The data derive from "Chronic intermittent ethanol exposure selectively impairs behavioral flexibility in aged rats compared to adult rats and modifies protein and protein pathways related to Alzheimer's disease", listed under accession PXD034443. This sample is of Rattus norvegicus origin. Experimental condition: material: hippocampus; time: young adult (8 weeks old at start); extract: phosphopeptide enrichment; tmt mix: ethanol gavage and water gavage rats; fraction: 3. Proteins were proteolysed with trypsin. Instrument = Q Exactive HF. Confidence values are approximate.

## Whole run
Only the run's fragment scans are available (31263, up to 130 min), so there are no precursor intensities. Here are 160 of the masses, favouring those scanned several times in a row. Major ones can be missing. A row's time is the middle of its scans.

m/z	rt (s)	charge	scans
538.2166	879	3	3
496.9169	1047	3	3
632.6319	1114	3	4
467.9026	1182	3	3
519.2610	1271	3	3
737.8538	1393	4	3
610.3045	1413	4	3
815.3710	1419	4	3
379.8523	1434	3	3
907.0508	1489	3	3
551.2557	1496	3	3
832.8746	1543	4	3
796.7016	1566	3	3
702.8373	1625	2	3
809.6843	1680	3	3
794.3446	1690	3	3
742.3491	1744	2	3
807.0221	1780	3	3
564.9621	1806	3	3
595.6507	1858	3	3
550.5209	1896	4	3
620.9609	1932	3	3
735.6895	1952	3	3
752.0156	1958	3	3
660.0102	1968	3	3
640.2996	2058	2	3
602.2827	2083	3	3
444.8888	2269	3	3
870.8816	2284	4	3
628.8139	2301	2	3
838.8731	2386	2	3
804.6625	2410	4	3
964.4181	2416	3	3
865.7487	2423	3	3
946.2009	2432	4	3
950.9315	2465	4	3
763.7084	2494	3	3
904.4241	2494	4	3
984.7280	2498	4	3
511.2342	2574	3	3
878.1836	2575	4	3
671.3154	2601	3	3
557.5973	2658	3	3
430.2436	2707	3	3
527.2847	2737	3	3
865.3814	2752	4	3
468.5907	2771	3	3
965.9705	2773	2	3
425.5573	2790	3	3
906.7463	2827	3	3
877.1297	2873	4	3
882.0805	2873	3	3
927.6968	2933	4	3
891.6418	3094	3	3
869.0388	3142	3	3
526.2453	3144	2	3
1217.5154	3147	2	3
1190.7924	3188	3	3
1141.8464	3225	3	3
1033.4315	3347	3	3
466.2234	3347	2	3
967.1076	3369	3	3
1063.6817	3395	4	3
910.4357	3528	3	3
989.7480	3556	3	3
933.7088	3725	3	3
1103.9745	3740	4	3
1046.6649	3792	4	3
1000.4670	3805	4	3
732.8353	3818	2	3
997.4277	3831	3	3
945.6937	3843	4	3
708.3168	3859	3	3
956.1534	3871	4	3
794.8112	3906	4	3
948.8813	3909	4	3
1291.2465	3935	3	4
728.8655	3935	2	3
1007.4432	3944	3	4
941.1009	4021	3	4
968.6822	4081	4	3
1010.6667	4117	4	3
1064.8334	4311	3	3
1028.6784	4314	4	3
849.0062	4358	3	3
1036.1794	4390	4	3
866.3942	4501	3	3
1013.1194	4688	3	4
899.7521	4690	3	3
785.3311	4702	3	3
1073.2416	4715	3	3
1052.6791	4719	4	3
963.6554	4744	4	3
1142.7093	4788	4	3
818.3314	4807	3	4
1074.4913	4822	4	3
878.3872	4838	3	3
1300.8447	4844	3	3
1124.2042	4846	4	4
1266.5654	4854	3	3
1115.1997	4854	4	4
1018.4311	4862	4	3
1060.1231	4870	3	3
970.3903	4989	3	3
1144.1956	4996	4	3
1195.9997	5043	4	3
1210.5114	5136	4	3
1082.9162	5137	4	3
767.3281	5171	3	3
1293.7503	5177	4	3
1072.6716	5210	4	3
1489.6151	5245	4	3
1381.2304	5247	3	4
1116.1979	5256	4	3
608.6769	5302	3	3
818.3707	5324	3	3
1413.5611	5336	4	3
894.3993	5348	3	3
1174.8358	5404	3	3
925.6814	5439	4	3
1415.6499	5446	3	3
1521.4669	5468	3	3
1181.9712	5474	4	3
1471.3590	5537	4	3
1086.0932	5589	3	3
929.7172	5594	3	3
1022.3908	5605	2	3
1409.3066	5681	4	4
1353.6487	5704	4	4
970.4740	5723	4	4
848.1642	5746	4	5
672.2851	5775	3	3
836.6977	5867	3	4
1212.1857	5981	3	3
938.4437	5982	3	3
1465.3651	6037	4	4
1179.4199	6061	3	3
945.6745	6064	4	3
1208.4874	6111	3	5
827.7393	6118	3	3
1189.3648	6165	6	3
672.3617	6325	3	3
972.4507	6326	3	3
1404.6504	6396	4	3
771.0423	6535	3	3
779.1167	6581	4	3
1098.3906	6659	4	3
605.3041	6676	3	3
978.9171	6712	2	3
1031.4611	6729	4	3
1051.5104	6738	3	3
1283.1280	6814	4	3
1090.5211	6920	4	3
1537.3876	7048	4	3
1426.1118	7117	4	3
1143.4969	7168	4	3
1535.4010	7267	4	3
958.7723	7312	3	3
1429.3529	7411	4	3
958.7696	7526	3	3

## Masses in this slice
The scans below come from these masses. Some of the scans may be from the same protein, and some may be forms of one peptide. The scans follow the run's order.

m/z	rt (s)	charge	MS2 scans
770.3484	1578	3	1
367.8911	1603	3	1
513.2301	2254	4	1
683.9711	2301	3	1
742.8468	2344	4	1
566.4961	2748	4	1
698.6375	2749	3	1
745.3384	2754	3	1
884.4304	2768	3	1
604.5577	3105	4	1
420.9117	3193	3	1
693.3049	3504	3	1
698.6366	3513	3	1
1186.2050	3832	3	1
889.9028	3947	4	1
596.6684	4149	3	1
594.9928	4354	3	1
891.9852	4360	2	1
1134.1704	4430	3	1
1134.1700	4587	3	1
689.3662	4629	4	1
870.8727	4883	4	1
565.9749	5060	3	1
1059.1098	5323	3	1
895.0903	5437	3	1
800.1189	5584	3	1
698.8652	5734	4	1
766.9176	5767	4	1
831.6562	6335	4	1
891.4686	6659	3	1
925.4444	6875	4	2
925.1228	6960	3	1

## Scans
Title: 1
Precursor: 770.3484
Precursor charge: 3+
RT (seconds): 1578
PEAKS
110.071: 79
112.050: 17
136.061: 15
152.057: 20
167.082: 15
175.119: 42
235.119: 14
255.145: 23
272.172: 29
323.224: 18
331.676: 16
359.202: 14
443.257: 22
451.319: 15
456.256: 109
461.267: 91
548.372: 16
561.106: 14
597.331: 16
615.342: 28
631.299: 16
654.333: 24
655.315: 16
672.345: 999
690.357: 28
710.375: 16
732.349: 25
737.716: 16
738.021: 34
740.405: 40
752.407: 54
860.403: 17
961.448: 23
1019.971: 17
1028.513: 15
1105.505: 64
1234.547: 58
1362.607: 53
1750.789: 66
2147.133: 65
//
Peak assignments:
y1+ +R 175.119
y6+ 631.299
y7+ +T 732.349
y8+ +Q 860.403
y9+ +T 961.448
y11+ +GS 1105.505
y12+ +E 1234.547
y13+ +Q 1362.607
y17+ 1750.789
b2-H3PO4+ 461.267
b4-H3PO4+ 615.342
H immonium 110.071
Best match: (tmtpro)-SS(ph)PGPHQEGSTQTC(cam)APAGR
Probability: 75%
Alternatives: (tmtpro)-S(ph)SPGPHQEGSTQTC(cam)APAGR (25%)
Too few site-determining ions to place the modification firmly.

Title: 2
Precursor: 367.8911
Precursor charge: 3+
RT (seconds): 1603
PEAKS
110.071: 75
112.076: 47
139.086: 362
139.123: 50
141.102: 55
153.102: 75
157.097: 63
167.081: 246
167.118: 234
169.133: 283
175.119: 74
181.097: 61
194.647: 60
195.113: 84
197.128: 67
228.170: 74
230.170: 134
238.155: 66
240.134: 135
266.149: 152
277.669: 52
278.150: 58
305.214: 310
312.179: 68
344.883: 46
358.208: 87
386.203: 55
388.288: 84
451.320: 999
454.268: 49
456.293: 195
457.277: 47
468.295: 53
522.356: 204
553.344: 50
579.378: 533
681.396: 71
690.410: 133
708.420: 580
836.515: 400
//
Peak assignments:
y1+ +K(tmtpro) 451.320
y2+ +A 522.356
b4++ 240.134
H immonium 110.071
cleaved tag 305.214
Best match: (ac)-VSHLTAK(tmtpro)
Probability: 50%

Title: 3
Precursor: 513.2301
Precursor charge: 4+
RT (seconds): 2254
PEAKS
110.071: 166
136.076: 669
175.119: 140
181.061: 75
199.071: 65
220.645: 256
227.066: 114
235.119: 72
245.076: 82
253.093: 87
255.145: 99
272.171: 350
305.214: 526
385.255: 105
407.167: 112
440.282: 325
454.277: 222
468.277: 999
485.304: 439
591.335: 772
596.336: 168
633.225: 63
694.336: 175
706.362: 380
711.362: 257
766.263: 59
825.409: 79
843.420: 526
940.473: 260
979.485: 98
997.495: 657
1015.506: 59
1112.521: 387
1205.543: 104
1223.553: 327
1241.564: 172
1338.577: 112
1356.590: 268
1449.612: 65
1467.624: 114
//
Peak assignments:
y1+ +R 175.119
y2+ +P 272.171
y3+ +L 385.255
b1+ +(tmtpro)-Y 468.277
b2+ +Q 596.336
b3+ +D 711.362
y2-NH3+ 255.145
y4-H3PO4+ 454.277
y5-H3PO4+ 591.335
y6-H3PO4+ 706.362
y7-H3PO4+ 843.420
y8-H3PO4+ 940.473
y9-H3PO4+ 997.495
y10-H3PO4+ 1112.521
y11-H3PO4+ 1241.564
y12-H3PO4+ 1356.590
b3-NH3+ 694.336
a1+ 440.282
internal DE-H2O 227.066
internal PH 235.119
internal DE 245.076
internal HD 253.093
internal DGPH 407.167
H immonium 110.071
Y immonium 136.076
cleaved tag 305.214
Best match: (tmtpro)-YQDEDGPHDHS(ph)LPR
Probability: 99%

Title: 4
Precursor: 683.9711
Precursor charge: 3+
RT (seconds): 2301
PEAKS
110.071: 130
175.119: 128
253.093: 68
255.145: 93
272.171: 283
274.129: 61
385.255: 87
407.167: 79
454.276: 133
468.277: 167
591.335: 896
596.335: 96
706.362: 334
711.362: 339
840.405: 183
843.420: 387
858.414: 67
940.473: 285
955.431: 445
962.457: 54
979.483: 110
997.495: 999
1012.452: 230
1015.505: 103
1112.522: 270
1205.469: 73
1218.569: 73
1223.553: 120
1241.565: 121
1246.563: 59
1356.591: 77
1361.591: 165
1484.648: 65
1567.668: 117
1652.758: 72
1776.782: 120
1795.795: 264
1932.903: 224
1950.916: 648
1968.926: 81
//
Same neutral mass as scan 3, at another charge. The peaks in common include that scan's b1+, b2+, b3+, y1+, y2+ and y3+.
Peak assignments:
y1+ +R 175.119
y2+ +P 272.171
y3+ +L 385.255
b1+ +(tmtpro)-Y 468.277
b2+ +Q 596.335
b3+ +D 711.362
b4+ +E 840.405
b5+ +D 955.431
b6+ +G 1012.452
b8+ +PH 1246.563
b9+ +D 1361.591
y2-NH3+ 255.145
y4-H3PO4+ 454.276
y5-H3PO4+ 591.335
y6-H3PO4+ 706.362
y7-H3PO4+ 843.420
y8-H3PO4+ 940.473
y9-H3PO4+ 997.495
y10-H3PO4+ 1112.522
y11-H3PO4+ 1241.565
y12-H3PO4+ 1356.591
y13-H3PO4+ 1484.648
b11-H3PO4+ 1567.668
a8+ 1218.569
internal HD 253.093
internal DGPH 407.167
H immonium 110.071
Best match: (tmtpro)-YQDEDGPHDHS(ph)LPR
Probability: 99%

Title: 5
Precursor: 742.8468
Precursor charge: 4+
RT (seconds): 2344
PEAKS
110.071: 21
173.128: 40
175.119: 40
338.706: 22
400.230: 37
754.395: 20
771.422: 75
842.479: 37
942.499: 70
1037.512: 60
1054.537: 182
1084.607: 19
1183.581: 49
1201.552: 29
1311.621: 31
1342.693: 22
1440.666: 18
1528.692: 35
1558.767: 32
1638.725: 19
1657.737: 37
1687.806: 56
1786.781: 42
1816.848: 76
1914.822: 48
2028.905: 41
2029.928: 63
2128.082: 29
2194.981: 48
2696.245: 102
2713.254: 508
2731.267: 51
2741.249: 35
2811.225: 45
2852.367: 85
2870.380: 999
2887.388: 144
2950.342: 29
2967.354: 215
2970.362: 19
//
Peak assignments:
y1+ +R 175.119
y4+ +PGA 400.230
y8+ 771.422
y11+ +PGE 1054.537
y12+ +E 1183.581
y15+ +SEE 1528.692
y16+ +E 1657.737
y17+ +E 1786.781
y19+ +LE 2028.905
b3++ +(tmtpro)-SQR 338.706
b8+ 1311.621
b9+ +E 1440.666
b13+ 1914.822
y8-NH3+ 754.395
y11-NH3+ 1037.512
y21-H3PO4+ 2194.981
b5-H3PO4+ 842.479
b7-H3PO4+ 1084.607
b9-H3PO4+ 1342.693
b11-H3PO4+ 1558.767
b11-H2O+ 1638.725
b12-H3PO4+ 1687.806
b13-H3PO4+ 1816.848
b23-H3PO4+ 2696.245
Best match: (tmtpro)-SQRPS(ph)LEEESEEEPGEGGTRPGAR
Probability: 80%
Alternatives: (tmtpro)-S(ph)QRPSLEEESEEEPGEGGTRPGAR (10%)
Too few site-determining ions to place the modification firmly.

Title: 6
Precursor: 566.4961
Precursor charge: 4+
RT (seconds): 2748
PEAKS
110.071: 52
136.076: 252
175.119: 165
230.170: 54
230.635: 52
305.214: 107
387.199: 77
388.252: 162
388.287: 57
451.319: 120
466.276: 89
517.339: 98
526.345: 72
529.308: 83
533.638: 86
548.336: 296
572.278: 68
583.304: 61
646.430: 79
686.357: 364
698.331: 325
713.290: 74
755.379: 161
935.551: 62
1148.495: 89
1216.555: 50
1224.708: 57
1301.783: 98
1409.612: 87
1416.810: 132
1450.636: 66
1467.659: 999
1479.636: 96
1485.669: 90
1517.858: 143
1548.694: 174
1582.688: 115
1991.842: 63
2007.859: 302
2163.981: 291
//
Peak assignments:
y1+ +R 175.119
y3++ +RE 230.635
y5+ +PE 686.357
b2+ +(tmtpro)-YD 583.304
b3+ +D 698.331
y4-NH3+ 572.278
y6-H3PO4+ 755.379
y9-H3PO4+ 1148.495
y11-H3PO4+ 1467.659
y12-H3PO4+ 1582.688
b9-H3PO4+ 1479.636
Y immonium 136.076
cleaved tag 305.214
Best match: (tmtpro)-YDDYRDYDS(ph)PERER
Probability: 99%

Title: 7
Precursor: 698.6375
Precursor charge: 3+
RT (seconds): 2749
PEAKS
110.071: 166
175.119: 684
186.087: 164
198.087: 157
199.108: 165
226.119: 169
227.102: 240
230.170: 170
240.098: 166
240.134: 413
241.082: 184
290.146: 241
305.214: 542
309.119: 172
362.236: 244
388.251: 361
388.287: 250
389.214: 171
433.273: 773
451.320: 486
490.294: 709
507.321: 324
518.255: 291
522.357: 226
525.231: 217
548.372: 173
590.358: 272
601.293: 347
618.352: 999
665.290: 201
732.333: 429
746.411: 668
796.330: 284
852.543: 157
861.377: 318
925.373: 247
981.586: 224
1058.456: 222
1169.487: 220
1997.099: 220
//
Peak assignments:
y1+ +R 175.119
y2+ +D 290.146
y3+ +V 389.214
y4+ +E 518.255
y5+ +M(ox) 665.290
y6+ +M 796.330
y7+ +E 925.373
b1+ +(tmtpro)-G 362.236
b2+ +A 433.273
b3+ +G 490.294
b4+ +Q 618.352
b5+ +Q 746.411
y5-CH4SO+ 601.293
y6-CH4SO+ 732.333
y7-CH4SO+ 861.377
a4+ 590.358
internal GQ 186.087
cleaved tag 305.214
Best match: (tmtpro)-GAGQQQS(ph)QEMM(ox)EVDR
Probability: 95%

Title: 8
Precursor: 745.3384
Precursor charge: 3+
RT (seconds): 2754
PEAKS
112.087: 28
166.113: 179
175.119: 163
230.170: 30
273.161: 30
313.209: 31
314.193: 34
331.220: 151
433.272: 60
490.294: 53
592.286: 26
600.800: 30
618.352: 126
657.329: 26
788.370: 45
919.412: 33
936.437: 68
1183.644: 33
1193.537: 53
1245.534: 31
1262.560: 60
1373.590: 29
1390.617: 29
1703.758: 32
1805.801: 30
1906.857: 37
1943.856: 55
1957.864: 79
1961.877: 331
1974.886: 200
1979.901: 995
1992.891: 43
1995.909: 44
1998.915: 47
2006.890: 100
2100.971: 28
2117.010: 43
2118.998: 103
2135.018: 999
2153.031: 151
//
Relative to scan 7, this peptide measures about 140.10 Da heavier. Shared peaks include scan 7's b2+, b3+, b4+ and y1+. Moved by the same mass: that scan's y6+ to 936.437 (y7+ here).
Peak assignments:
y1+ +R 175.119
y2+ +R 331.220
y2++ 166.113
y4++ +VD 273.161
y7+ +MME 936.437
y9+ +QE 1193.537
b2+ +(tmtpro)-GA 433.272
b3+ +G 490.294
b4+ +Q 618.352
y2-H2O+ 313.209
y2-NH3+ 314.193
y5-NH3+ 657.329
y6-NH3+ 788.370
y7-NH3+ 919.412
y10-H3PO4+ 1262.560
y11-H3PO4+ 1390.617
y14-H3PO4+ 1703.758
b14-H3PO4+ 1805.801
R-NH3 immonium 112.087
Best match: (tmtpro)-GAGQQQS(ph)QEMMEVDRR
Probability: 99%

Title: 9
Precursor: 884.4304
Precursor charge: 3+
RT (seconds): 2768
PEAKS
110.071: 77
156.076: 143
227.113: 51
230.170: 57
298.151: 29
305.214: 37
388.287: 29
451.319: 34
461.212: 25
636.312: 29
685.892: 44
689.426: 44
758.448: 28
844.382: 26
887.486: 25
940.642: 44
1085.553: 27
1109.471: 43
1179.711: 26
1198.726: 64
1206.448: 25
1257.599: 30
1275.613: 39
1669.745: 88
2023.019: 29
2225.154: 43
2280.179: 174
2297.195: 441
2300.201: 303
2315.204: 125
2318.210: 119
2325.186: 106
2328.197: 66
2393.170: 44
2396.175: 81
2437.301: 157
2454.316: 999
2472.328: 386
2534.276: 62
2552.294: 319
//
Peak assignments:
y1+ +K(tmtpro) 451.319
y3+ +GK(tmtpro) 940.642
y5+ +EE 1198.726
y7++ +GD 685.892
b3+ +(tmtpro)-RVE 689.426
b4-H3PO4+ 758.448
b5-H3PO4+ 887.486
cleaved tag 305.214
Best match: (tmtpro)-RVES(ph)EES(ph)GDEEGK(tmtpro)K(tmtpro)
Probability: 90%

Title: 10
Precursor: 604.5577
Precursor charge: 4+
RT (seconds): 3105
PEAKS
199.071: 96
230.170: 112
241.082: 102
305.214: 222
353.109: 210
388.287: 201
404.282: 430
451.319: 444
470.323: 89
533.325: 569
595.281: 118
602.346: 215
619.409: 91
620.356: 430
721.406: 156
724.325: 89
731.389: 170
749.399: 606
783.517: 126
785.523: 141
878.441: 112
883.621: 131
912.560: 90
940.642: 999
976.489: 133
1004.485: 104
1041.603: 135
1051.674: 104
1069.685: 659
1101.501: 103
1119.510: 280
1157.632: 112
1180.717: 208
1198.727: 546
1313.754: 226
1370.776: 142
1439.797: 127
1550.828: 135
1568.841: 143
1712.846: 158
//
Compared with scan 9, the neutral mass is about 236.07 Da lighter. Shared peaks include that scan's y1+, y3+ and y5+.
Peak assignments:
y1+ +K(tmtpro) 451.319
y2+ +K(tmtpro) 883.621
y3+ +G 940.642
y4+ +E 1069.685
y5+ +E 1198.727
y6+ +D 1313.754
y7+ +G 1370.776
b1+ +(tmtpro)-V 404.282
b2+ +E 533.325
b3+ +S 620.356
b4+ +E 749.399
b5+ +E 878.441
y4-H2O+ 1051.674
y5-H2O+ 1180.717
y8-H3PO4+ 1439.797
y9-H3PO4+ 1568.841
b3-H2O+ 602.346
b4-H2O+ 731.389
b7-H3PO4+ 1004.485
b8-H3PO4+ 1119.510
a4+ 721.406
cleaved tag 305.214
Best match: (tmtpro)-VESEES(ph)GDEEGK(tmtpro)K(tmtpro)
Probability: 99%

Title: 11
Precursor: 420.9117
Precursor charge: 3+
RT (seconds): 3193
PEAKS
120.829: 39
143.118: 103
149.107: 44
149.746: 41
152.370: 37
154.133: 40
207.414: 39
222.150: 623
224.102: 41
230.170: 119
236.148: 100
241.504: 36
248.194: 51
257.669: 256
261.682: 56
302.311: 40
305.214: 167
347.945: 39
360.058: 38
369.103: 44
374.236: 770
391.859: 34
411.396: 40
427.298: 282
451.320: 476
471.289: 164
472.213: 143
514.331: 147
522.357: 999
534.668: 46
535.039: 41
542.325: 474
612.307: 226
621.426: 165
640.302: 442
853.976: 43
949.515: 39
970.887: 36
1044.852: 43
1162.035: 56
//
Peak assignments: none
Best match: no peptide assigned

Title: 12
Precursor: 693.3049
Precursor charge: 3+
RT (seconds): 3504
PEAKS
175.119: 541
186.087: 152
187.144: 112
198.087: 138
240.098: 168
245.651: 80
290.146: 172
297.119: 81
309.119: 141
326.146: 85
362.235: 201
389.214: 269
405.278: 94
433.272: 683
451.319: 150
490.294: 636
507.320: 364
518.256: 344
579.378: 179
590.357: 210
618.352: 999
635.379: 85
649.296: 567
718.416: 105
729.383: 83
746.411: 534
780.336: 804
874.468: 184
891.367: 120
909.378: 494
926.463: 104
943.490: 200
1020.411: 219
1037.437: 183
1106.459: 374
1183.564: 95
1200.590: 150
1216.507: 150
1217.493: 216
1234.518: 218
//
Against scan 7, this peptide measures about 16.00 Da lighter. Shared peaks include scan 7's b2+, b3+, b4+, b5+, y1+, y2+, y3+ and y4+. Shifted by that mass: scan 7's y5+ to 649.296, y6+ to 780.336, y7+ to 909.378.
Peak assignments:
y1+ +R 175.119
y2+ +D 290.146
y3+ +V 389.214
y4+ +E 518.256
y5+ +M 649.296
y6+ +M 780.336
y7+ +E 909.378
y8+ +Q 1037.437
b1+ +(tmtpro)-G 362.235
b2+ +A 433.272
b3+ +G 490.294
b4+ +Q 618.352
b5+ +Q 746.411
b6+ +Q 874.468
y7-H2O+ 891.367
y8-NH3+ 1020.411
y9-H3PO4+ 1106.459
y10-H3PO4+ 1234.518
b5-NH3+ 729.383
b7-H3PO4+ 943.490
b9-H3PO4+ 1200.590
a2+ 405.278
a4+ 590.357
a5+ 718.416
internal GQ 186.087
Best match: (tmtpro)-GAGQQQS(ph)QEMMEVDR
Probability: 99%

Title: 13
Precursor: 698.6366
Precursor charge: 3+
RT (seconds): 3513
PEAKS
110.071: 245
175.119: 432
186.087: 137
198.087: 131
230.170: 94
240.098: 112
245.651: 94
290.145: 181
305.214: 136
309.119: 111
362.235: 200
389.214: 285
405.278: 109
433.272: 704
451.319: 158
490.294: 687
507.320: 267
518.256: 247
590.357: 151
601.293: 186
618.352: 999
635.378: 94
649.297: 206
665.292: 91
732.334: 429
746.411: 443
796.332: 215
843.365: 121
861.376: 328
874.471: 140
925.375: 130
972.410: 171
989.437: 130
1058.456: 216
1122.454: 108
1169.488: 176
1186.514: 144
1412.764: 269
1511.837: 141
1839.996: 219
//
The same precursor as scan 7, but 13 min later. A modification may sit on another residue here, which would move the fragments between the two sites. The peaks in common include that scan's b4+, b5+, y1+, y2+, y3+, y4+, y6+ and y7+.
Peak assignments:
y1+ +R 175.119
y2+ +D 290.145
y3+ +V 389.214
y4+ +E 518.256
y5+ +M 649.297
y6+ +M(ox) 796.332
y7+ +E 925.375
b1+ +(tmtpro)-G 362.235
b2+ +A 433.272
b3+ +G 490.294
b4+ +Q 618.352
b5+ +Q 746.411
b6+ +Q 874.471
y6-CH4SO+ 732.334
y7-CH4SO+ 861.376
y8-CH4SO+ 989.437
y9-H3PO4+ 1122.454
a2+ 405.278
a4+ 590.357
internal GQ 186.087
cleaved tag 305.214
Best match: (tmtpro)-GAGQQQS(ph)QEM(ox)MEVDR
Probability: 50%
Alternatives: (tmtpro)-GAGQQQS(ph)QEMM(ox)EVDR (50%)
Too few site-determining ions to place the modification firmly.

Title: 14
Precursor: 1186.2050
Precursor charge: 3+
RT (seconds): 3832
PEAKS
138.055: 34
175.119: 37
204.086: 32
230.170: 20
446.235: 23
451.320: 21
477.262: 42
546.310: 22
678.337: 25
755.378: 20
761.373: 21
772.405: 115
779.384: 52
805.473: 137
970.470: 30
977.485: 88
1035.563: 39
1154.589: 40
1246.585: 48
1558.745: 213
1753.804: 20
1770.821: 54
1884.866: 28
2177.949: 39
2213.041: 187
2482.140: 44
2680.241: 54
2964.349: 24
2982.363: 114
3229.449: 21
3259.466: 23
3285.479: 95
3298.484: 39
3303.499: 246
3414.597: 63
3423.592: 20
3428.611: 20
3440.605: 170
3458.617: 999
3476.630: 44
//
Peak assignments:
y1+ +R 175.119
y4+ +SQR 546.310
y6+ +PE 772.405
b2+ +(tmtpro)-GD 477.262
b5+ +GGS 678.337
b6+ +T 779.384
b8+ +PT 977.485
b11+ +PGD 1246.585
y6-NH3+ 755.378
y8-H3PO4+ 970.470
y10-H3PO4+ 1154.589
y14-H3PO4+ 1558.745
y16-H3PO4+ 1770.821
y17-H3PO4+ 1884.866
y20-H3PO4+ 2213.041
y23-H3PO4+ 2482.140
y25-H3PO4+ 2680.241
y29-H3PO4+ 2982.363
b6-H2O+ 761.373
Best match: (tmtpro)-GDGGSTPTPGDSLQNPDTSSEALS(ph)EPESQRR
Probability: 85%

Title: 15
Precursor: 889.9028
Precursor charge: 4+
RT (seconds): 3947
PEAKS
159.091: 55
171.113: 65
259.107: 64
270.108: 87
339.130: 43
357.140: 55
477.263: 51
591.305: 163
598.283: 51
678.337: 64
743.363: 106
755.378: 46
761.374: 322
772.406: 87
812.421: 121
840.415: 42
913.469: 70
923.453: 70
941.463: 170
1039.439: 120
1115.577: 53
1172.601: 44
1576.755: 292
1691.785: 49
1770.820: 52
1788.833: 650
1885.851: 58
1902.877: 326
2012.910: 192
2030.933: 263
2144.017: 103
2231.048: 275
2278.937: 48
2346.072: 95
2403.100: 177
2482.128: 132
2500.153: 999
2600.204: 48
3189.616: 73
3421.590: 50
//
The same neutral mass as scan 14, in a different charge state, but 2 min later. A modification may sit on another residue here, which would move the fragments between the two sites. The peaks in common include scan 14's b2+, b5+ and y6+.
Peak assignments:
y6+ 772.406
y10+ 1172.601
y14+ 1576.755
y15+ +D 1691.785
y16+ +P 1788.833
y17+ +N 1902.877
y18+ +Q 2030.933
y19+ +L 2144.017
y20+ +S 2231.048
y21+ +D 2346.072
y22+ +G 2403.100
y23+ +P 2500.153
b2+ +(tmtpro)-GD 477.263
b4+ +GG 591.305
b5+ +S 678.337
y6-NH3+ 755.378
y16-H2O+ 1770.820
y17-NH3+ 1885.851
y18-H2O+ 2012.910
y23-H2O+ 2482.128
b6-H3PO4+ 761.374
b8-H2O+ 1039.439
internal PGD 270.108
internal PGDS 357.140
internal PGDSLQ 598.283
Best match: (tmtpro)-GDGGST(ph)PTPGDSLQNPDTSSEALSEPESQRR
Probability: 95%

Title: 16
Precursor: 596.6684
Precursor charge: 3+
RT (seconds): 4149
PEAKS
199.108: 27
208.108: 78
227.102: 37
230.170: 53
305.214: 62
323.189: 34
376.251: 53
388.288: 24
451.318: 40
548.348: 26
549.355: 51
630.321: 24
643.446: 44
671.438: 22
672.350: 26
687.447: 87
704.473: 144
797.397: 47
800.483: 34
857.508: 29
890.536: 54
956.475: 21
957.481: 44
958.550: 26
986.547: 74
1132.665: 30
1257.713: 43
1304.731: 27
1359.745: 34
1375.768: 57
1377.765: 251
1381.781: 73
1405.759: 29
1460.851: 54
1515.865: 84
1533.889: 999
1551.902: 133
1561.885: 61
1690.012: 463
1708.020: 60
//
Peak assignments:
y1+ +K(tmtpro) 451.318
y3+ +PR 704.473
y5+ +GE 890.536
y7+ +LE 1132.665
b1+ +(tmtpro)-A 376.251
y3-NH3+ 687.447
b4-H3PO4+ 671.438
b5-H3PO4+ 800.483
b6-H3PO4+ 857.508
b7-H3PO4+ 986.547
cleaved tag 305.214
Best match: (tmtpro)-AIS(ph)LEGEPRK(tmtpro)
Probability: 99%

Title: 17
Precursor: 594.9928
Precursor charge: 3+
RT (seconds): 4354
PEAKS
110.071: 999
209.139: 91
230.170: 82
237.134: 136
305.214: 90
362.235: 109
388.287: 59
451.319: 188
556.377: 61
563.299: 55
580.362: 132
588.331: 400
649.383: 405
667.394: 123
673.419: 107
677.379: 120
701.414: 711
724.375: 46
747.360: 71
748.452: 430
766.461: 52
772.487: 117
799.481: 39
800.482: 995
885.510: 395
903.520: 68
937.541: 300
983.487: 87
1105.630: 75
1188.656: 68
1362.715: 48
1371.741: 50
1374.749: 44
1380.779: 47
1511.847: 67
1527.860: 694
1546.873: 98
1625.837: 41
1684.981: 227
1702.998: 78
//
Peak assignments:
y1+ +K(tmtpro) 451.319
y2+ +E 580.362
y3+ +S(ph) 747.360
y5+ +HV 983.487
b1+ +(tmtpro)-G 362.235
b3+ +PE 588.331
b4+ +L 701.414
b5+ +V 800.482
b6+ +H 937.541
y3-H3PO4+ 649.383
y4-H3PO4+ 748.452
y5-H3PO4+ 885.510
b8-H3PO4+ 1105.630
a4+ 673.419
a5+ 772.487
internal VH-CO 209.139
internal VH 237.134
H immonium 110.071
cleaved tag 305.214
Best match: (tmtpro)-GPELVHVS(ph)EK(tmtpro)
Probability: 99%

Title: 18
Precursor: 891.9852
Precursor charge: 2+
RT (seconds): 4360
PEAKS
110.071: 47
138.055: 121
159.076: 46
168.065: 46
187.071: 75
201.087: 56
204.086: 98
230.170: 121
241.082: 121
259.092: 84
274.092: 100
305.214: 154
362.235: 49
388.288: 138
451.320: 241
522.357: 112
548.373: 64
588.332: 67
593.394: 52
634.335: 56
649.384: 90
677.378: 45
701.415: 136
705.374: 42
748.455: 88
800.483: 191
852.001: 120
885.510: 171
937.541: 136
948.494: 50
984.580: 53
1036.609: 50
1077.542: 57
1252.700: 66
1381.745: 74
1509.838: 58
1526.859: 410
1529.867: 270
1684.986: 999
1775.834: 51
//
Same neutral mass as scan 17, in a different charge state and at about the same time. Shared peaks include that scan's b1+, b3+, b4+, b5+, b6+ and y1+.
Peak assignments:
y1+ +K(tmtpro) 451.320
b1+ +(tmtpro)-G 362.235
b3+ +PE 588.332
b4+ +L 701.415
b5+ +V 800.483
b6+ +H 937.541
b7+ +V 1036.609
y3-H3PO4+ 649.384
y4-H3PO4+ 748.455
y5-H3PO4+ 885.510
y6-H3PO4+ 984.580
H immonium 110.071
cleaved tag 305.214
Best match: (tmtpro)-GPELVHVS(ph)EK(tmtpro)
Probability: 99%

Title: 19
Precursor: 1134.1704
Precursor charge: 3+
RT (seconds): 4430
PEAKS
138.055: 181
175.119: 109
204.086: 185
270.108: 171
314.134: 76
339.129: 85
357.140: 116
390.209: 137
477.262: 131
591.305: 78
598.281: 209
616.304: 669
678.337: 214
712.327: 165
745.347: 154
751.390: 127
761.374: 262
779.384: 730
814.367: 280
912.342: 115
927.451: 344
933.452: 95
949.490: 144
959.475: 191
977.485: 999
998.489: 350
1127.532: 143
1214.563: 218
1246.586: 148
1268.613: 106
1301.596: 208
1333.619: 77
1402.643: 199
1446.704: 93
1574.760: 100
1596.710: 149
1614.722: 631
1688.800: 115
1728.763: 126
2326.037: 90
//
Compared with scan 15, this peptide measures about 156.09 Da lighter. Shared peaks include that scan's b2+, b4+ and b5+. Shifted by that mass: that scan's y6+ to 616.304 (y5+ here).
Peak assignments:
y1+ +R 175.119
y3+ +SQ 390.209
y5+ +PE 616.304
y6+ +E 745.347
y7+ +S(ph) 912.342
b2+ +(tmtpro)-GD 477.262
b4+ +GG 591.305
b5+ +S 678.337
b6+ +T 779.384
b8+ +PT 977.485
b11+ +PGD 1246.586
b12+ +S 1333.619
b13+ +L 1446.704
b14+ +Q 1574.760
b15+ +N 1688.800
y7-H3PO4+ 814.367
y8-H3PO4+ 927.451
y9-H3PO4+ 998.489
y10-H3PO4+ 1127.532
y11-H3PO4+ 1214.563
y12-H3PO4+ 1301.596
y13-H3PO4+ 1402.643
y15-H3PO4+ 1614.722
y16-H3PO4+ 1728.763
y22-H3PO4+ 2326.037
b6-H2O+ 761.374
b8-H2O+ 959.475
a6+ 751.390
a8+ 949.490
internal PGD 270.108
internal PDT 314.134
internal PGDS 357.140
internal PGDSLQ 598.281
Best match: (tmtpro)-GDGGSTPTPGDSLQNPDTSSEALS(ph)EPESQR
Probability: 99%

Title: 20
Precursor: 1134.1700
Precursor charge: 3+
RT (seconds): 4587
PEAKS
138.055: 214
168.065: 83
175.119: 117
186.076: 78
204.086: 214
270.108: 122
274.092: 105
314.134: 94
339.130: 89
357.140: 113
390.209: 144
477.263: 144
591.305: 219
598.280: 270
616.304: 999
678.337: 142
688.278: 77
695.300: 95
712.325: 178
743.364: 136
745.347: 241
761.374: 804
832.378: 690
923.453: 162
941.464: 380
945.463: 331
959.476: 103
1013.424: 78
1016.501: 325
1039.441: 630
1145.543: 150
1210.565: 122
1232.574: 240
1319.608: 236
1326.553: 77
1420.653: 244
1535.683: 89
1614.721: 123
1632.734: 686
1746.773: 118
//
Same precursor as scan 19, but 3 min later. A modification may sit on another residue here, which would move the fragments between the two sites. Shared peaks include scan 19's b2+, b4+, b5+, y1+, y3+, y5+ and y6+.
Peak assignments:
y1+ +R 175.119
y3+ +SQ 390.209
y5+ +PE 616.304
y6+ +E 745.347
y7+ +S 832.378
y8+ +L 945.463
y9+ +A 1016.501
y10+ +E 1145.543
y11+ +S 1232.574
y12+ +S 1319.608
y13+ +T 1420.653
y14+ +D 1535.683
y15+ +P 1632.734
y16+ +N 1746.773
b2+ +(tmtpro)-GD 477.263
b4+ +GG 591.305
b5+ +S 678.337
b11+ 1326.553
y15-H2O+ 1614.721
b6-H3PO4+ 761.374
b8-H3PO4+ 959.476
b8-H2O+ 1039.441
internal PGD 270.108
internal PDT 314.134
internal PGDS 357.140
internal PGDSLQ 598.280
Best match: (tmtpro)-GDGGST(ph)PTPGDSLQNPDTSSEALSEPESQR
Probability: 95%

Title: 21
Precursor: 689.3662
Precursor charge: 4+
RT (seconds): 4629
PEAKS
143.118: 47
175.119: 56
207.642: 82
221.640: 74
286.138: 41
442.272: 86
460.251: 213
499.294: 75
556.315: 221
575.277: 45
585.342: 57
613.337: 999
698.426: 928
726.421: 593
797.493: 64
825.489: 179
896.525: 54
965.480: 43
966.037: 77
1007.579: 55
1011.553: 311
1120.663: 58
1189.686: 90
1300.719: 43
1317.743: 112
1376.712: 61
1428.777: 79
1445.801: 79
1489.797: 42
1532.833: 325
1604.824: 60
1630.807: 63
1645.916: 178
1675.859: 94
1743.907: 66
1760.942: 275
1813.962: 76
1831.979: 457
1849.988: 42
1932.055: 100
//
Peak assignments:
y1+ +R 175.119
y4+ +GVE 460.251
y5+ +D 575.277
y6+ +K(tmtpro) 1007.579
y7+ +L 1120.663
y11+ 1630.807
y12+ +L 1743.907
y14++ +AD 965.480
b1+ +(tmtpro)-H 442.272
b1++ 221.640
b2+ +G 499.294
b3+ +G 556.315
b4+ +G 613.337
b5+ +I 726.421
b6+ +V 825.489
b7+ +A 896.525
b8+ +D 1011.553
y8-H3PO4+ 1189.686
y9-H3PO4+ 1317.743
y10-H3PO4+ 1445.801
y11-H3PO4+ 1532.833
y12-H3PO4+ 1645.916
y13-H3PO4+ 1760.942
y14-H3PO4+ 1831.979
a4+ 585.342
a5+ 698.426
a6+ 797.493
internal VAD 286.138
Best match: (tmtpro)-HGGGIVADLSQQS(ph)LK(tmtpro)DGVER
Probability: 95%

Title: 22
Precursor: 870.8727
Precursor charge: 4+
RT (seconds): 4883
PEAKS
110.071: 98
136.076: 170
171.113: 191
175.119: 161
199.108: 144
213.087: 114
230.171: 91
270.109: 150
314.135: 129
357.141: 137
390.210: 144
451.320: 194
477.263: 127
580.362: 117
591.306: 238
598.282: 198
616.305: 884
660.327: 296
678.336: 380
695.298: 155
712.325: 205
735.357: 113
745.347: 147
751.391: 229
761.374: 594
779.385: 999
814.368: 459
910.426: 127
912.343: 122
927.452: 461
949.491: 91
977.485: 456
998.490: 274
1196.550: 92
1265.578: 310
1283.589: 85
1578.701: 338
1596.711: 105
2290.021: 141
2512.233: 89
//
Peak assignments:
y1+ +R 175.119
y3+ +SQ 390.210
y5+ +PE 616.305
y6+ +E 745.347
y7+ +S(ph) 912.343
b2+ +(tmtpro)-GD 477.263
b4+ +GG 591.306
b5+ +S 678.336
b6+ +T 779.385
b8+ +PT 977.485
y7-H3PO4+ 814.368
y8-H3PO4+ 927.452
y9-H3PO4+ 998.490
b5-H2O+ 660.327
b6-H2O+ 761.374
a6+ 751.391
a8+ 949.491
internal TP-CO 171.113
internal TP 199.108
internal PD 213.087
internal PGD 270.109
internal PDT 314.135
Best match: (tmtpro)-GDGGSTPTPGDS(ph)LQNPDTSSEALS(ph)EPESQR
Probability: 35%
Alternatives: (tmtpro)-GDGGSTPTPGDSLQNPDTS(ph)SEALS(ph)EPESQR (25%); (tmtpro)-GDGGSTPTPGDSLQNPDTSS(ph)EALS(ph)EPESQR (20%); (tmtpro)-GDGGSTPTPGDSLQNPDT(ph)SSEALS(ph)EPESQR (10%)
Too few site-determining ions to place the modification firmly.

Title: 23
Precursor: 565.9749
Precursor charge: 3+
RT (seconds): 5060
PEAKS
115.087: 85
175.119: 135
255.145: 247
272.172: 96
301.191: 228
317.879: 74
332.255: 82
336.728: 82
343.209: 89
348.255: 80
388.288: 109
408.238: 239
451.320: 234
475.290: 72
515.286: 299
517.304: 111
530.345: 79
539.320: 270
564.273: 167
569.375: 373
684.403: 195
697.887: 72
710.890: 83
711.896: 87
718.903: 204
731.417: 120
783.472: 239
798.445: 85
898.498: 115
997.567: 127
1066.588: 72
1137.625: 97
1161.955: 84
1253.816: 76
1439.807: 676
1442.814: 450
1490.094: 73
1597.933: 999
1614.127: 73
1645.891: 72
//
Peak assignments:
y1+ +R 175.119
y2+ +P 272.172
y3+ +A 343.209
y5+ +LL 569.375
y6+ +D 684.403
y7+ +V 783.472
y8+ +D 898.498
y9+ +V 997.567
b7++ 564.273
y2-NH3+ 255.145
y10-H3PO4+ 1066.588
y11-H3PO4+ 1137.625
b3-H3PO4++ 301.191
b5-H3PO4++ 408.238
b7-H3PO4++ 515.286
Best match: (tmtpro)-RAS(ph)VDVDLLAPR
Probability: 99%

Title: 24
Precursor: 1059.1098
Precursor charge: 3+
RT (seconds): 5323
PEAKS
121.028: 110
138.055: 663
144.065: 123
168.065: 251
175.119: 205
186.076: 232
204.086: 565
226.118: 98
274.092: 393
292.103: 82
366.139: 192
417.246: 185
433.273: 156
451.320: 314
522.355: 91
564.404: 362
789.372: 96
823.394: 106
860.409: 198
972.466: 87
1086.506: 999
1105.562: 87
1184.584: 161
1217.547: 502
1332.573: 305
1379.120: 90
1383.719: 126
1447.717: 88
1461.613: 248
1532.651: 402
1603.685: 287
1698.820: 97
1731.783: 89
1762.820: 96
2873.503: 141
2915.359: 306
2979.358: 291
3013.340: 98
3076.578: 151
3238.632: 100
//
Peak assignments: none
Best match: not identified

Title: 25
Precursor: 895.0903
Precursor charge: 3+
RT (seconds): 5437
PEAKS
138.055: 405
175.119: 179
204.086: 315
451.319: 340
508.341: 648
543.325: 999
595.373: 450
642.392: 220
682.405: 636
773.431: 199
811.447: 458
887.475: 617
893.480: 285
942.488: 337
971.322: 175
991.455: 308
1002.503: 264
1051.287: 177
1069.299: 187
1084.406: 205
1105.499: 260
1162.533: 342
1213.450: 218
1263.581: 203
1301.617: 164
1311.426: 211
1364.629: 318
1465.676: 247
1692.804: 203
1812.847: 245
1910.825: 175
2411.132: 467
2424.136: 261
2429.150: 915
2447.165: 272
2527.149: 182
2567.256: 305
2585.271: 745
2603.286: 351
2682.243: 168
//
Peak assignments:
y1+ +R 175.119
y5+ 543.325
y6+ +V 642.392
y7+ +M 773.431
y8+ +N 887.475
y9+ +D 1002.503
y10+ +C(cam) 1162.533
y11+ +T 1263.581
y12+ +T 1364.629
y13+ +T 1465.676
y15+ +NL 1692.804
b5+ 991.455
b6+ +N 1105.499
b13+ 1910.825
b5-H3PO4+ 893.480
b8-H2O+ 1301.617
b13-H3PO4+ 1812.847
Best match: (tmtpro)-TRS(ph)FDNLTTTC(cam)DNMVPLASR
Probability: 80%
Alternatives: (tmtpro)-T(ph)RSFDNLTTTC(cam)DNMVPLASR (20%)
Too few site-determining ions to place the modification firmly.

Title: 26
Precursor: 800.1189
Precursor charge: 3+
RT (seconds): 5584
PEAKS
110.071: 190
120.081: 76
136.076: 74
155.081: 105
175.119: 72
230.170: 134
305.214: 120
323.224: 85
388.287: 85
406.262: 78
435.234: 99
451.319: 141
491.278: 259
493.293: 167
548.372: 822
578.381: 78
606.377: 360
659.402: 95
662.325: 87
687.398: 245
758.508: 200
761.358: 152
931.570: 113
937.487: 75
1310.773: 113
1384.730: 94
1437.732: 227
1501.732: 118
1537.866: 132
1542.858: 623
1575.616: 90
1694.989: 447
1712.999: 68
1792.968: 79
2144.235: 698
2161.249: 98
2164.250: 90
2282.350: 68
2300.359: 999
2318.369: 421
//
Peak assignments:
y1+ +K(tmtpro) 451.319
y2+ +P 548.372
y4+ +PI 758.508
y13+ 1792.968
b1+ +(tmtpro)-T 406.262
b2+ +S 493.293
b3+ +L 606.377
b10+ 1310.773
y13-H3PO4+ 1694.989
b12-H3PO4+ 1542.858
a3+ 578.381
Y immonium 136.076
cleaved tag 305.214
Best match: (tmtpro)-TSLPPISPGRYS(ph)PIPK(tmtpro)
Probability: 85%

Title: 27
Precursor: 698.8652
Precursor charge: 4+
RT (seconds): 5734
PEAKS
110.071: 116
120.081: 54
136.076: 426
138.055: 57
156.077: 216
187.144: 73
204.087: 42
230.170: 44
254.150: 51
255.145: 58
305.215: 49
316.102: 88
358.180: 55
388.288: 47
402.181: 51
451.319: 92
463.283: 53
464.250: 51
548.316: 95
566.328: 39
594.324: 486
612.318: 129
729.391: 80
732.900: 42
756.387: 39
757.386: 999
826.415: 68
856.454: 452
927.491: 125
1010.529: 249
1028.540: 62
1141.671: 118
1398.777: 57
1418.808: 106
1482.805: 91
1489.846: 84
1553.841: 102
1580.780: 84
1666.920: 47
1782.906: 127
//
Peak assignments:
y1+ +H 156.077
y2+ +V 255.145
y3+ +M(ox) 402.181
y5+ +PL 612.318
y7+ +PK(tmtpro) 1141.671
y11+ 1580.780
y12++ +A 826.415
b2+ +(tmtpro)-TG 463.283
b3+ +M 594.324
b4+ +Y 757.386
b5+ +V 856.454
b6+ +A 927.491
b7+ +T 1028.540
y5-CH4SO+ 548.316
y11-H3PO4+ 1482.805
y12-H3PO4+ 1553.841
y13-H3PO4+ 1666.920
b7-H2O+ 1010.529
a3+ 566.328
a4+ 729.391
internal PLM(ox) 358.180
H immonium 110.071
Y immonium 136.076
cleaved tag 305.215
Best match: (tmtpro)-TGMYVATLAGSQS(ph)PK(tmtpro)PLM(ox)VH
Probability: 80%
Alternatives: (tmtpro)-TGMYVATLAGS(ph)QSPK(tmtpro)PLM(ox)VH (20%)
Too few site-determining ions to place the modification firmly.

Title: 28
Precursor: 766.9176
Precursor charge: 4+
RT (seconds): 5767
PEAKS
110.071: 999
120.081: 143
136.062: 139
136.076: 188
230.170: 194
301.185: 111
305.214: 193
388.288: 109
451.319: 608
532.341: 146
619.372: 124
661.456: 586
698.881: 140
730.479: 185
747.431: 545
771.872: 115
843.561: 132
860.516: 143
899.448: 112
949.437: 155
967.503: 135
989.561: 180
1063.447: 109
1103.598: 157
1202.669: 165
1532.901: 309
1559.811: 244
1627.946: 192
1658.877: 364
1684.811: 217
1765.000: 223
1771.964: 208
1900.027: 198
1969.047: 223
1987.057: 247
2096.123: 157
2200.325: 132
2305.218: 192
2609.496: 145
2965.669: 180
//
Peak assignments:
y1+ +K(tmtpro) 451.319
y3+ +PL 661.456
b2+ +(tmtpro)-NL 532.341
b3+ +S 619.372
b4+ +Q 747.431
b5+ +I 860.516
b6+ +E 989.561
b7+ +N 1103.598
b8+ +V 1202.669
b10++ +HG 698.881
b11+ +Y 1559.811
b12+ +V 1658.877
b13+ +L 1771.964
b14+ +Q 1900.027
b15+ +S 1987.057
y4-H3PO4+ 730.479
y5-H3PO4+ 843.561
y12-H3PO4+ 1627.946
y13-H3PO4+ 1765.000
b15-H2O+ 1969.047
H immonium 110.071
Y immonium 136.076
cleaved tag 305.214
Best match: (tmtpro)-NLSQIENVHGYVLQSHIS(ph)PLK(tmtpro)
Probability: 99%

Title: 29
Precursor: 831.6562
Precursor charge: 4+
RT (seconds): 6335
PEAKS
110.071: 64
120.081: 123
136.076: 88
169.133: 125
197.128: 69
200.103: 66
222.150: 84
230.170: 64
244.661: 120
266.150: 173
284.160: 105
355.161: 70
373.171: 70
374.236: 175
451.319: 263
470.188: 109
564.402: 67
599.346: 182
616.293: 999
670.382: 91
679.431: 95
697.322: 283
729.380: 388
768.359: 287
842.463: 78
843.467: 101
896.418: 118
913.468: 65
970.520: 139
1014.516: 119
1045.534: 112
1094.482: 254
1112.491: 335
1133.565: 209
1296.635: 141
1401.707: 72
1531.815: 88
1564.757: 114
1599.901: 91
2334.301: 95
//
Peak assignments: none
Best match: no reliable match

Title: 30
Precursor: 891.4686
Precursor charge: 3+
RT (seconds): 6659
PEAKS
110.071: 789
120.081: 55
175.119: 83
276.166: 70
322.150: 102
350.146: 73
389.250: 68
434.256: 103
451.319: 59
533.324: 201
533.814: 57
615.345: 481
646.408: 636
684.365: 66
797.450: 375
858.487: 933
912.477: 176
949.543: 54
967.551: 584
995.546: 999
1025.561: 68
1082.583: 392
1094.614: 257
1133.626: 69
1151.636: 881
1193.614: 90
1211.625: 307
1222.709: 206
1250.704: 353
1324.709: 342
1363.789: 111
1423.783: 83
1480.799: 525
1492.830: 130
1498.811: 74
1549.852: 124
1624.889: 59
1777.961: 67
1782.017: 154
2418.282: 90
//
Peak assignments:
y1+ +R 175.119
y2+ +T 276.166
y3+ +I 389.250
y5+ +PE 615.345
b1+ +(tmtpro)-E 434.256
b2+ +V 533.324
b3+ +L 646.408
b5+ +PD 858.487
b6+ +H 995.546
b7+ +V 1094.614
b8+ +G 1151.636
b9+ +V 1250.704
b10+ +L 1363.789
b11+ +E 1492.830
b12+ +G 1549.852
b14+ +ID 1777.961
y6-H3PO4+ 684.365
y7-H3PO4+ 797.450
y8-H3PO4+ 912.477
y9-H3PO4+ 1025.561
y10-H3PO4+ 1082.583
y11-H3PO4+ 1211.625
y12-H3PO4+ 1324.709
y13-H3PO4+ 1423.783
y14-H3PO4+ 1480.799
b8-H2O+ 1133.626
a6+ 967.551
a9+ 1222.709
internal PDH 350.146
H immonium 110.071
Best match: (tmtpro)-EVLPDHVGVLEGIDLS(ph)PEITR
Probability: 99%

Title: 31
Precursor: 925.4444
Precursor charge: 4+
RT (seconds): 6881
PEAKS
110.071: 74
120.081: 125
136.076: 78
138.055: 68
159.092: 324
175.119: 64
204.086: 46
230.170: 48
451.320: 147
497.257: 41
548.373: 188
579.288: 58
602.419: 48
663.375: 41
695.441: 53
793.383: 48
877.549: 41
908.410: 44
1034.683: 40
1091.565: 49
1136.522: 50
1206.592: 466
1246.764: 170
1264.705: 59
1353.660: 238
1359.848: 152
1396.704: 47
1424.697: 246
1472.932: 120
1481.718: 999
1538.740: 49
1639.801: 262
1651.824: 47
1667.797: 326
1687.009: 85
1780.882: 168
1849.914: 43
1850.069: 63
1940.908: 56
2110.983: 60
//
Peak assignments:
y1+ +R 175.119
y5+ 579.288
y7+ +VD 793.383
y8+ +D 908.410
y10+ +DL 1136.522
b4+ 1034.683
b6+ +PD 1246.764
b7+ +L 1359.848
b8+ +L 1472.932
b10-H3PO4+ 1687.009
F immonium 120.081
Best match: (tmtpro)-K(tmtpro)PVTPDLLMT(ph)PS(ph)DQGDVDLDVDFAADR
Probability: 90%

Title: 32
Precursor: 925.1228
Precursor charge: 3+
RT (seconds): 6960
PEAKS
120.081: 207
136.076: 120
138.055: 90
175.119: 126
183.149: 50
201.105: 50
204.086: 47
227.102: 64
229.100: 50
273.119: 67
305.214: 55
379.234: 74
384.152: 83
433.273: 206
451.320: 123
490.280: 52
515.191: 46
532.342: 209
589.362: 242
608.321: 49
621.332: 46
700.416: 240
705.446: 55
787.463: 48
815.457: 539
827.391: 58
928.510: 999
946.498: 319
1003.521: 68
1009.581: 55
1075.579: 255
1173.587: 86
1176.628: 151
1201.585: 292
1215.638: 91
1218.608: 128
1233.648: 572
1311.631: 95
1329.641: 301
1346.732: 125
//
Peak assignments:
y1+ +R 175.119
y4+ +LMA 490.280
y6+ +PI 700.416
y8+ +PM 928.510
y9+ +F 1075.579
y10+ +T 1176.628
y11+ +G 1233.648
y12+ +L 1346.732
b1+ +(tmtpro)-Q 433.273
b2+ +V 532.342
b3+ +G 589.362
b5+ +PE 815.457
b6+ +M 946.498
b7+ +G 1003.521
y11-H2O+ 1215.638
y11-H2O++ 608.321
b9-H3PO4+ 1201.585
b10-H3PO4+ 1329.641
a5+ 787.463
internal PM-CO 201.105
internal PE 227.102
internal PM 229.100
F immonium 120.081
cleaved tag 305.214
Best match: (tmtpro)-QVGPEMGS(ph)EQLGTFPMPILMAR
Probability: 99%

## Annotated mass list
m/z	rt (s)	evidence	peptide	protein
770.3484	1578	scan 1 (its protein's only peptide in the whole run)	(tmtpro)-SS(ph)PGPHQEGSTQTC(cam)APAGR (site uncertain)	Zc3h12a (rests on one peptide)
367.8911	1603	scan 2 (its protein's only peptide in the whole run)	(ac)-VSHLTAK(tmtpro) (only a guess)	Fabp9, if the peptide is right (rests on one peptide)
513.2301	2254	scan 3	(tmtpro)-YQDEDGPHDHS(ph)LPR	Dlg2
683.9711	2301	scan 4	(tmtpro)-YQDEDGPHDHS(ph)LPR	Dlg2
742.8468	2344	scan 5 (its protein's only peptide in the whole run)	(tmtpro)-SQRPS(ph)LEEESEEEPGEGGTRPGAR (site uncertain)	Ppp1r3e (rests on one peptide)
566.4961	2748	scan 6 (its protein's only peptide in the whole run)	(tmtpro)-YDDYRDYDS(ph)PERER	Rbm5 (rests on one peptide)
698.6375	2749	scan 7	(tmtpro)-GAGQQQS(ph)QEMM(ox)EVDR	Ppp1r7
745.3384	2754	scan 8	(tmtpro)-GAGQQQS(ph)QEMMEVDRR	Ppp1r7
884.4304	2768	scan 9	(tmtpro)-RVES(ph)EES(ph)GDEEGK(tmtpro)K(tmtpro)	Ppp1r7
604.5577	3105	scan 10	(tmtpro)-VESEES(ph)GDEEGK(tmtpro)K(tmtpro)	Ppp1r7
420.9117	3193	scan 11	unknown	-
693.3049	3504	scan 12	(tmtpro)-GAGQQQS(ph)QEMMEVDR	Ppp1r7
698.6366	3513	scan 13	(tmtpro)-GAGQQQS(ph)QEM(ox)MEVDR (site uncertain)	Ppp1r7
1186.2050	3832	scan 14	(tmtpro)-GDGGSTPTPGDSLQNPDTSSEALS(ph)EPESQRR	Miga2
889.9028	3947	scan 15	(tmtpro)-GDGGST(ph)PTPGDSLQNPDTSSEALSEPESQRR	Miga2
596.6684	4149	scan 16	(tmtpro)-AIS(ph)LEGEPRK(tmtpro)	Dlg2
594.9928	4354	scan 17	(tmtpro)-GPELVHVS(ph)EK(tmtpro)	Dlg2 (or a close relative)
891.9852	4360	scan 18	(tmtpro)-GPELVHVS(ph)EK(tmtpro)	Dlg2 (or a close relative)
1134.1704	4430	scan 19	(tmtpro)-GDGGSTPTPGDSLQNPDTSSEALS(ph)EPESQR	Miga2
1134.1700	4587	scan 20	(tmtpro)-GDGGST(ph)PTPGDSLQNPDTSSEALSEPESQR	Miga2
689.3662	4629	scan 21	(tmtpro)-HGGGIVADLSQQS(ph)LK(tmtpro)DGVER	Ppp1r7
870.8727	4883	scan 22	(tmtpro)-GDGGSTPTPGDS(ph)LQNPDTSSEALS(ph)EPESQR (site uncertain)	Miga2
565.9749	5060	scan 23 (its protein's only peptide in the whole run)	(tmtpro)-RAS(ph)VDVDLLAPR	Plppr3 (rests on one peptide)
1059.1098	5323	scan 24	unknown	-
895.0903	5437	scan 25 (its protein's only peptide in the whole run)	(tmtpro)-TRS(ph)FDNLTTTC(cam)DNMVPLASR (site uncertain)	Mtmr3 (rests on one peptide)
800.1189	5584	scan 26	(tmtpro)-TSLPPISPGRYS(ph)PIPK(tmtpro)	Dlg2
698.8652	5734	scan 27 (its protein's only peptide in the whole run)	(tmtpro)-TGMYVATLAGSQS(ph)PK(tmtpro)PLM(ox)VH (site uncertain)	Slc6a7 (rests on one peptide)
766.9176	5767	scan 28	(tmtpro)-NLSQIENVHGYVLQSHIS(ph)PLK(tmtpro)	Dlg2
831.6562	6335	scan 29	unknown	-
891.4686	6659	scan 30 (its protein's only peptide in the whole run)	(tmtpro)-EVLPDHVGVLEGIDLS(ph)PEITR	Epm2aip1 (rests on one peptide)
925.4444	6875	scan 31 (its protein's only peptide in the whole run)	(tmtpro)-K(tmtpro)PVTPDLLMT(ph)PS(ph)DQGDVDLDVDFAADR	Slc6a7 (rests on one peptide)
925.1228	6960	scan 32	(tmtpro)-QVGPEMGS(ph)EQLGTFPMPILMAR	Miga2

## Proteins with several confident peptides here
- Scans 3, 4, 16, 17, 18, 26 and 28: 5 peptides of Disks large homolog 2 (Dlg2, Q63622). These scans cover residues 18-31, 38-68, 317-332 and 412-421 of its 852 residues. 1 of the peptides could also come from a close relative.
- Scans 7, 8, 9, 10, 12, 13 and 21: 5 peptides of Protein phosphatase 1 regulatory subunit 7 (Ppp1r7, Q5HZV9). These scans cover residues 6-54 of its 360 residues.
- Scans 14, 15, 19, 20, 22 and 32: 3 peptides of Mitoguardin 2 (Miga2, A6JTY1). These scans cover residues 74-95 and 201-231 of its 593 residues.
- Scans 27 and 31: 2 peptides of Sodium-dependent proline transporter (Slc6a7, P28573). These scans cover residues 11-37 and 588-607 of its 637 residues.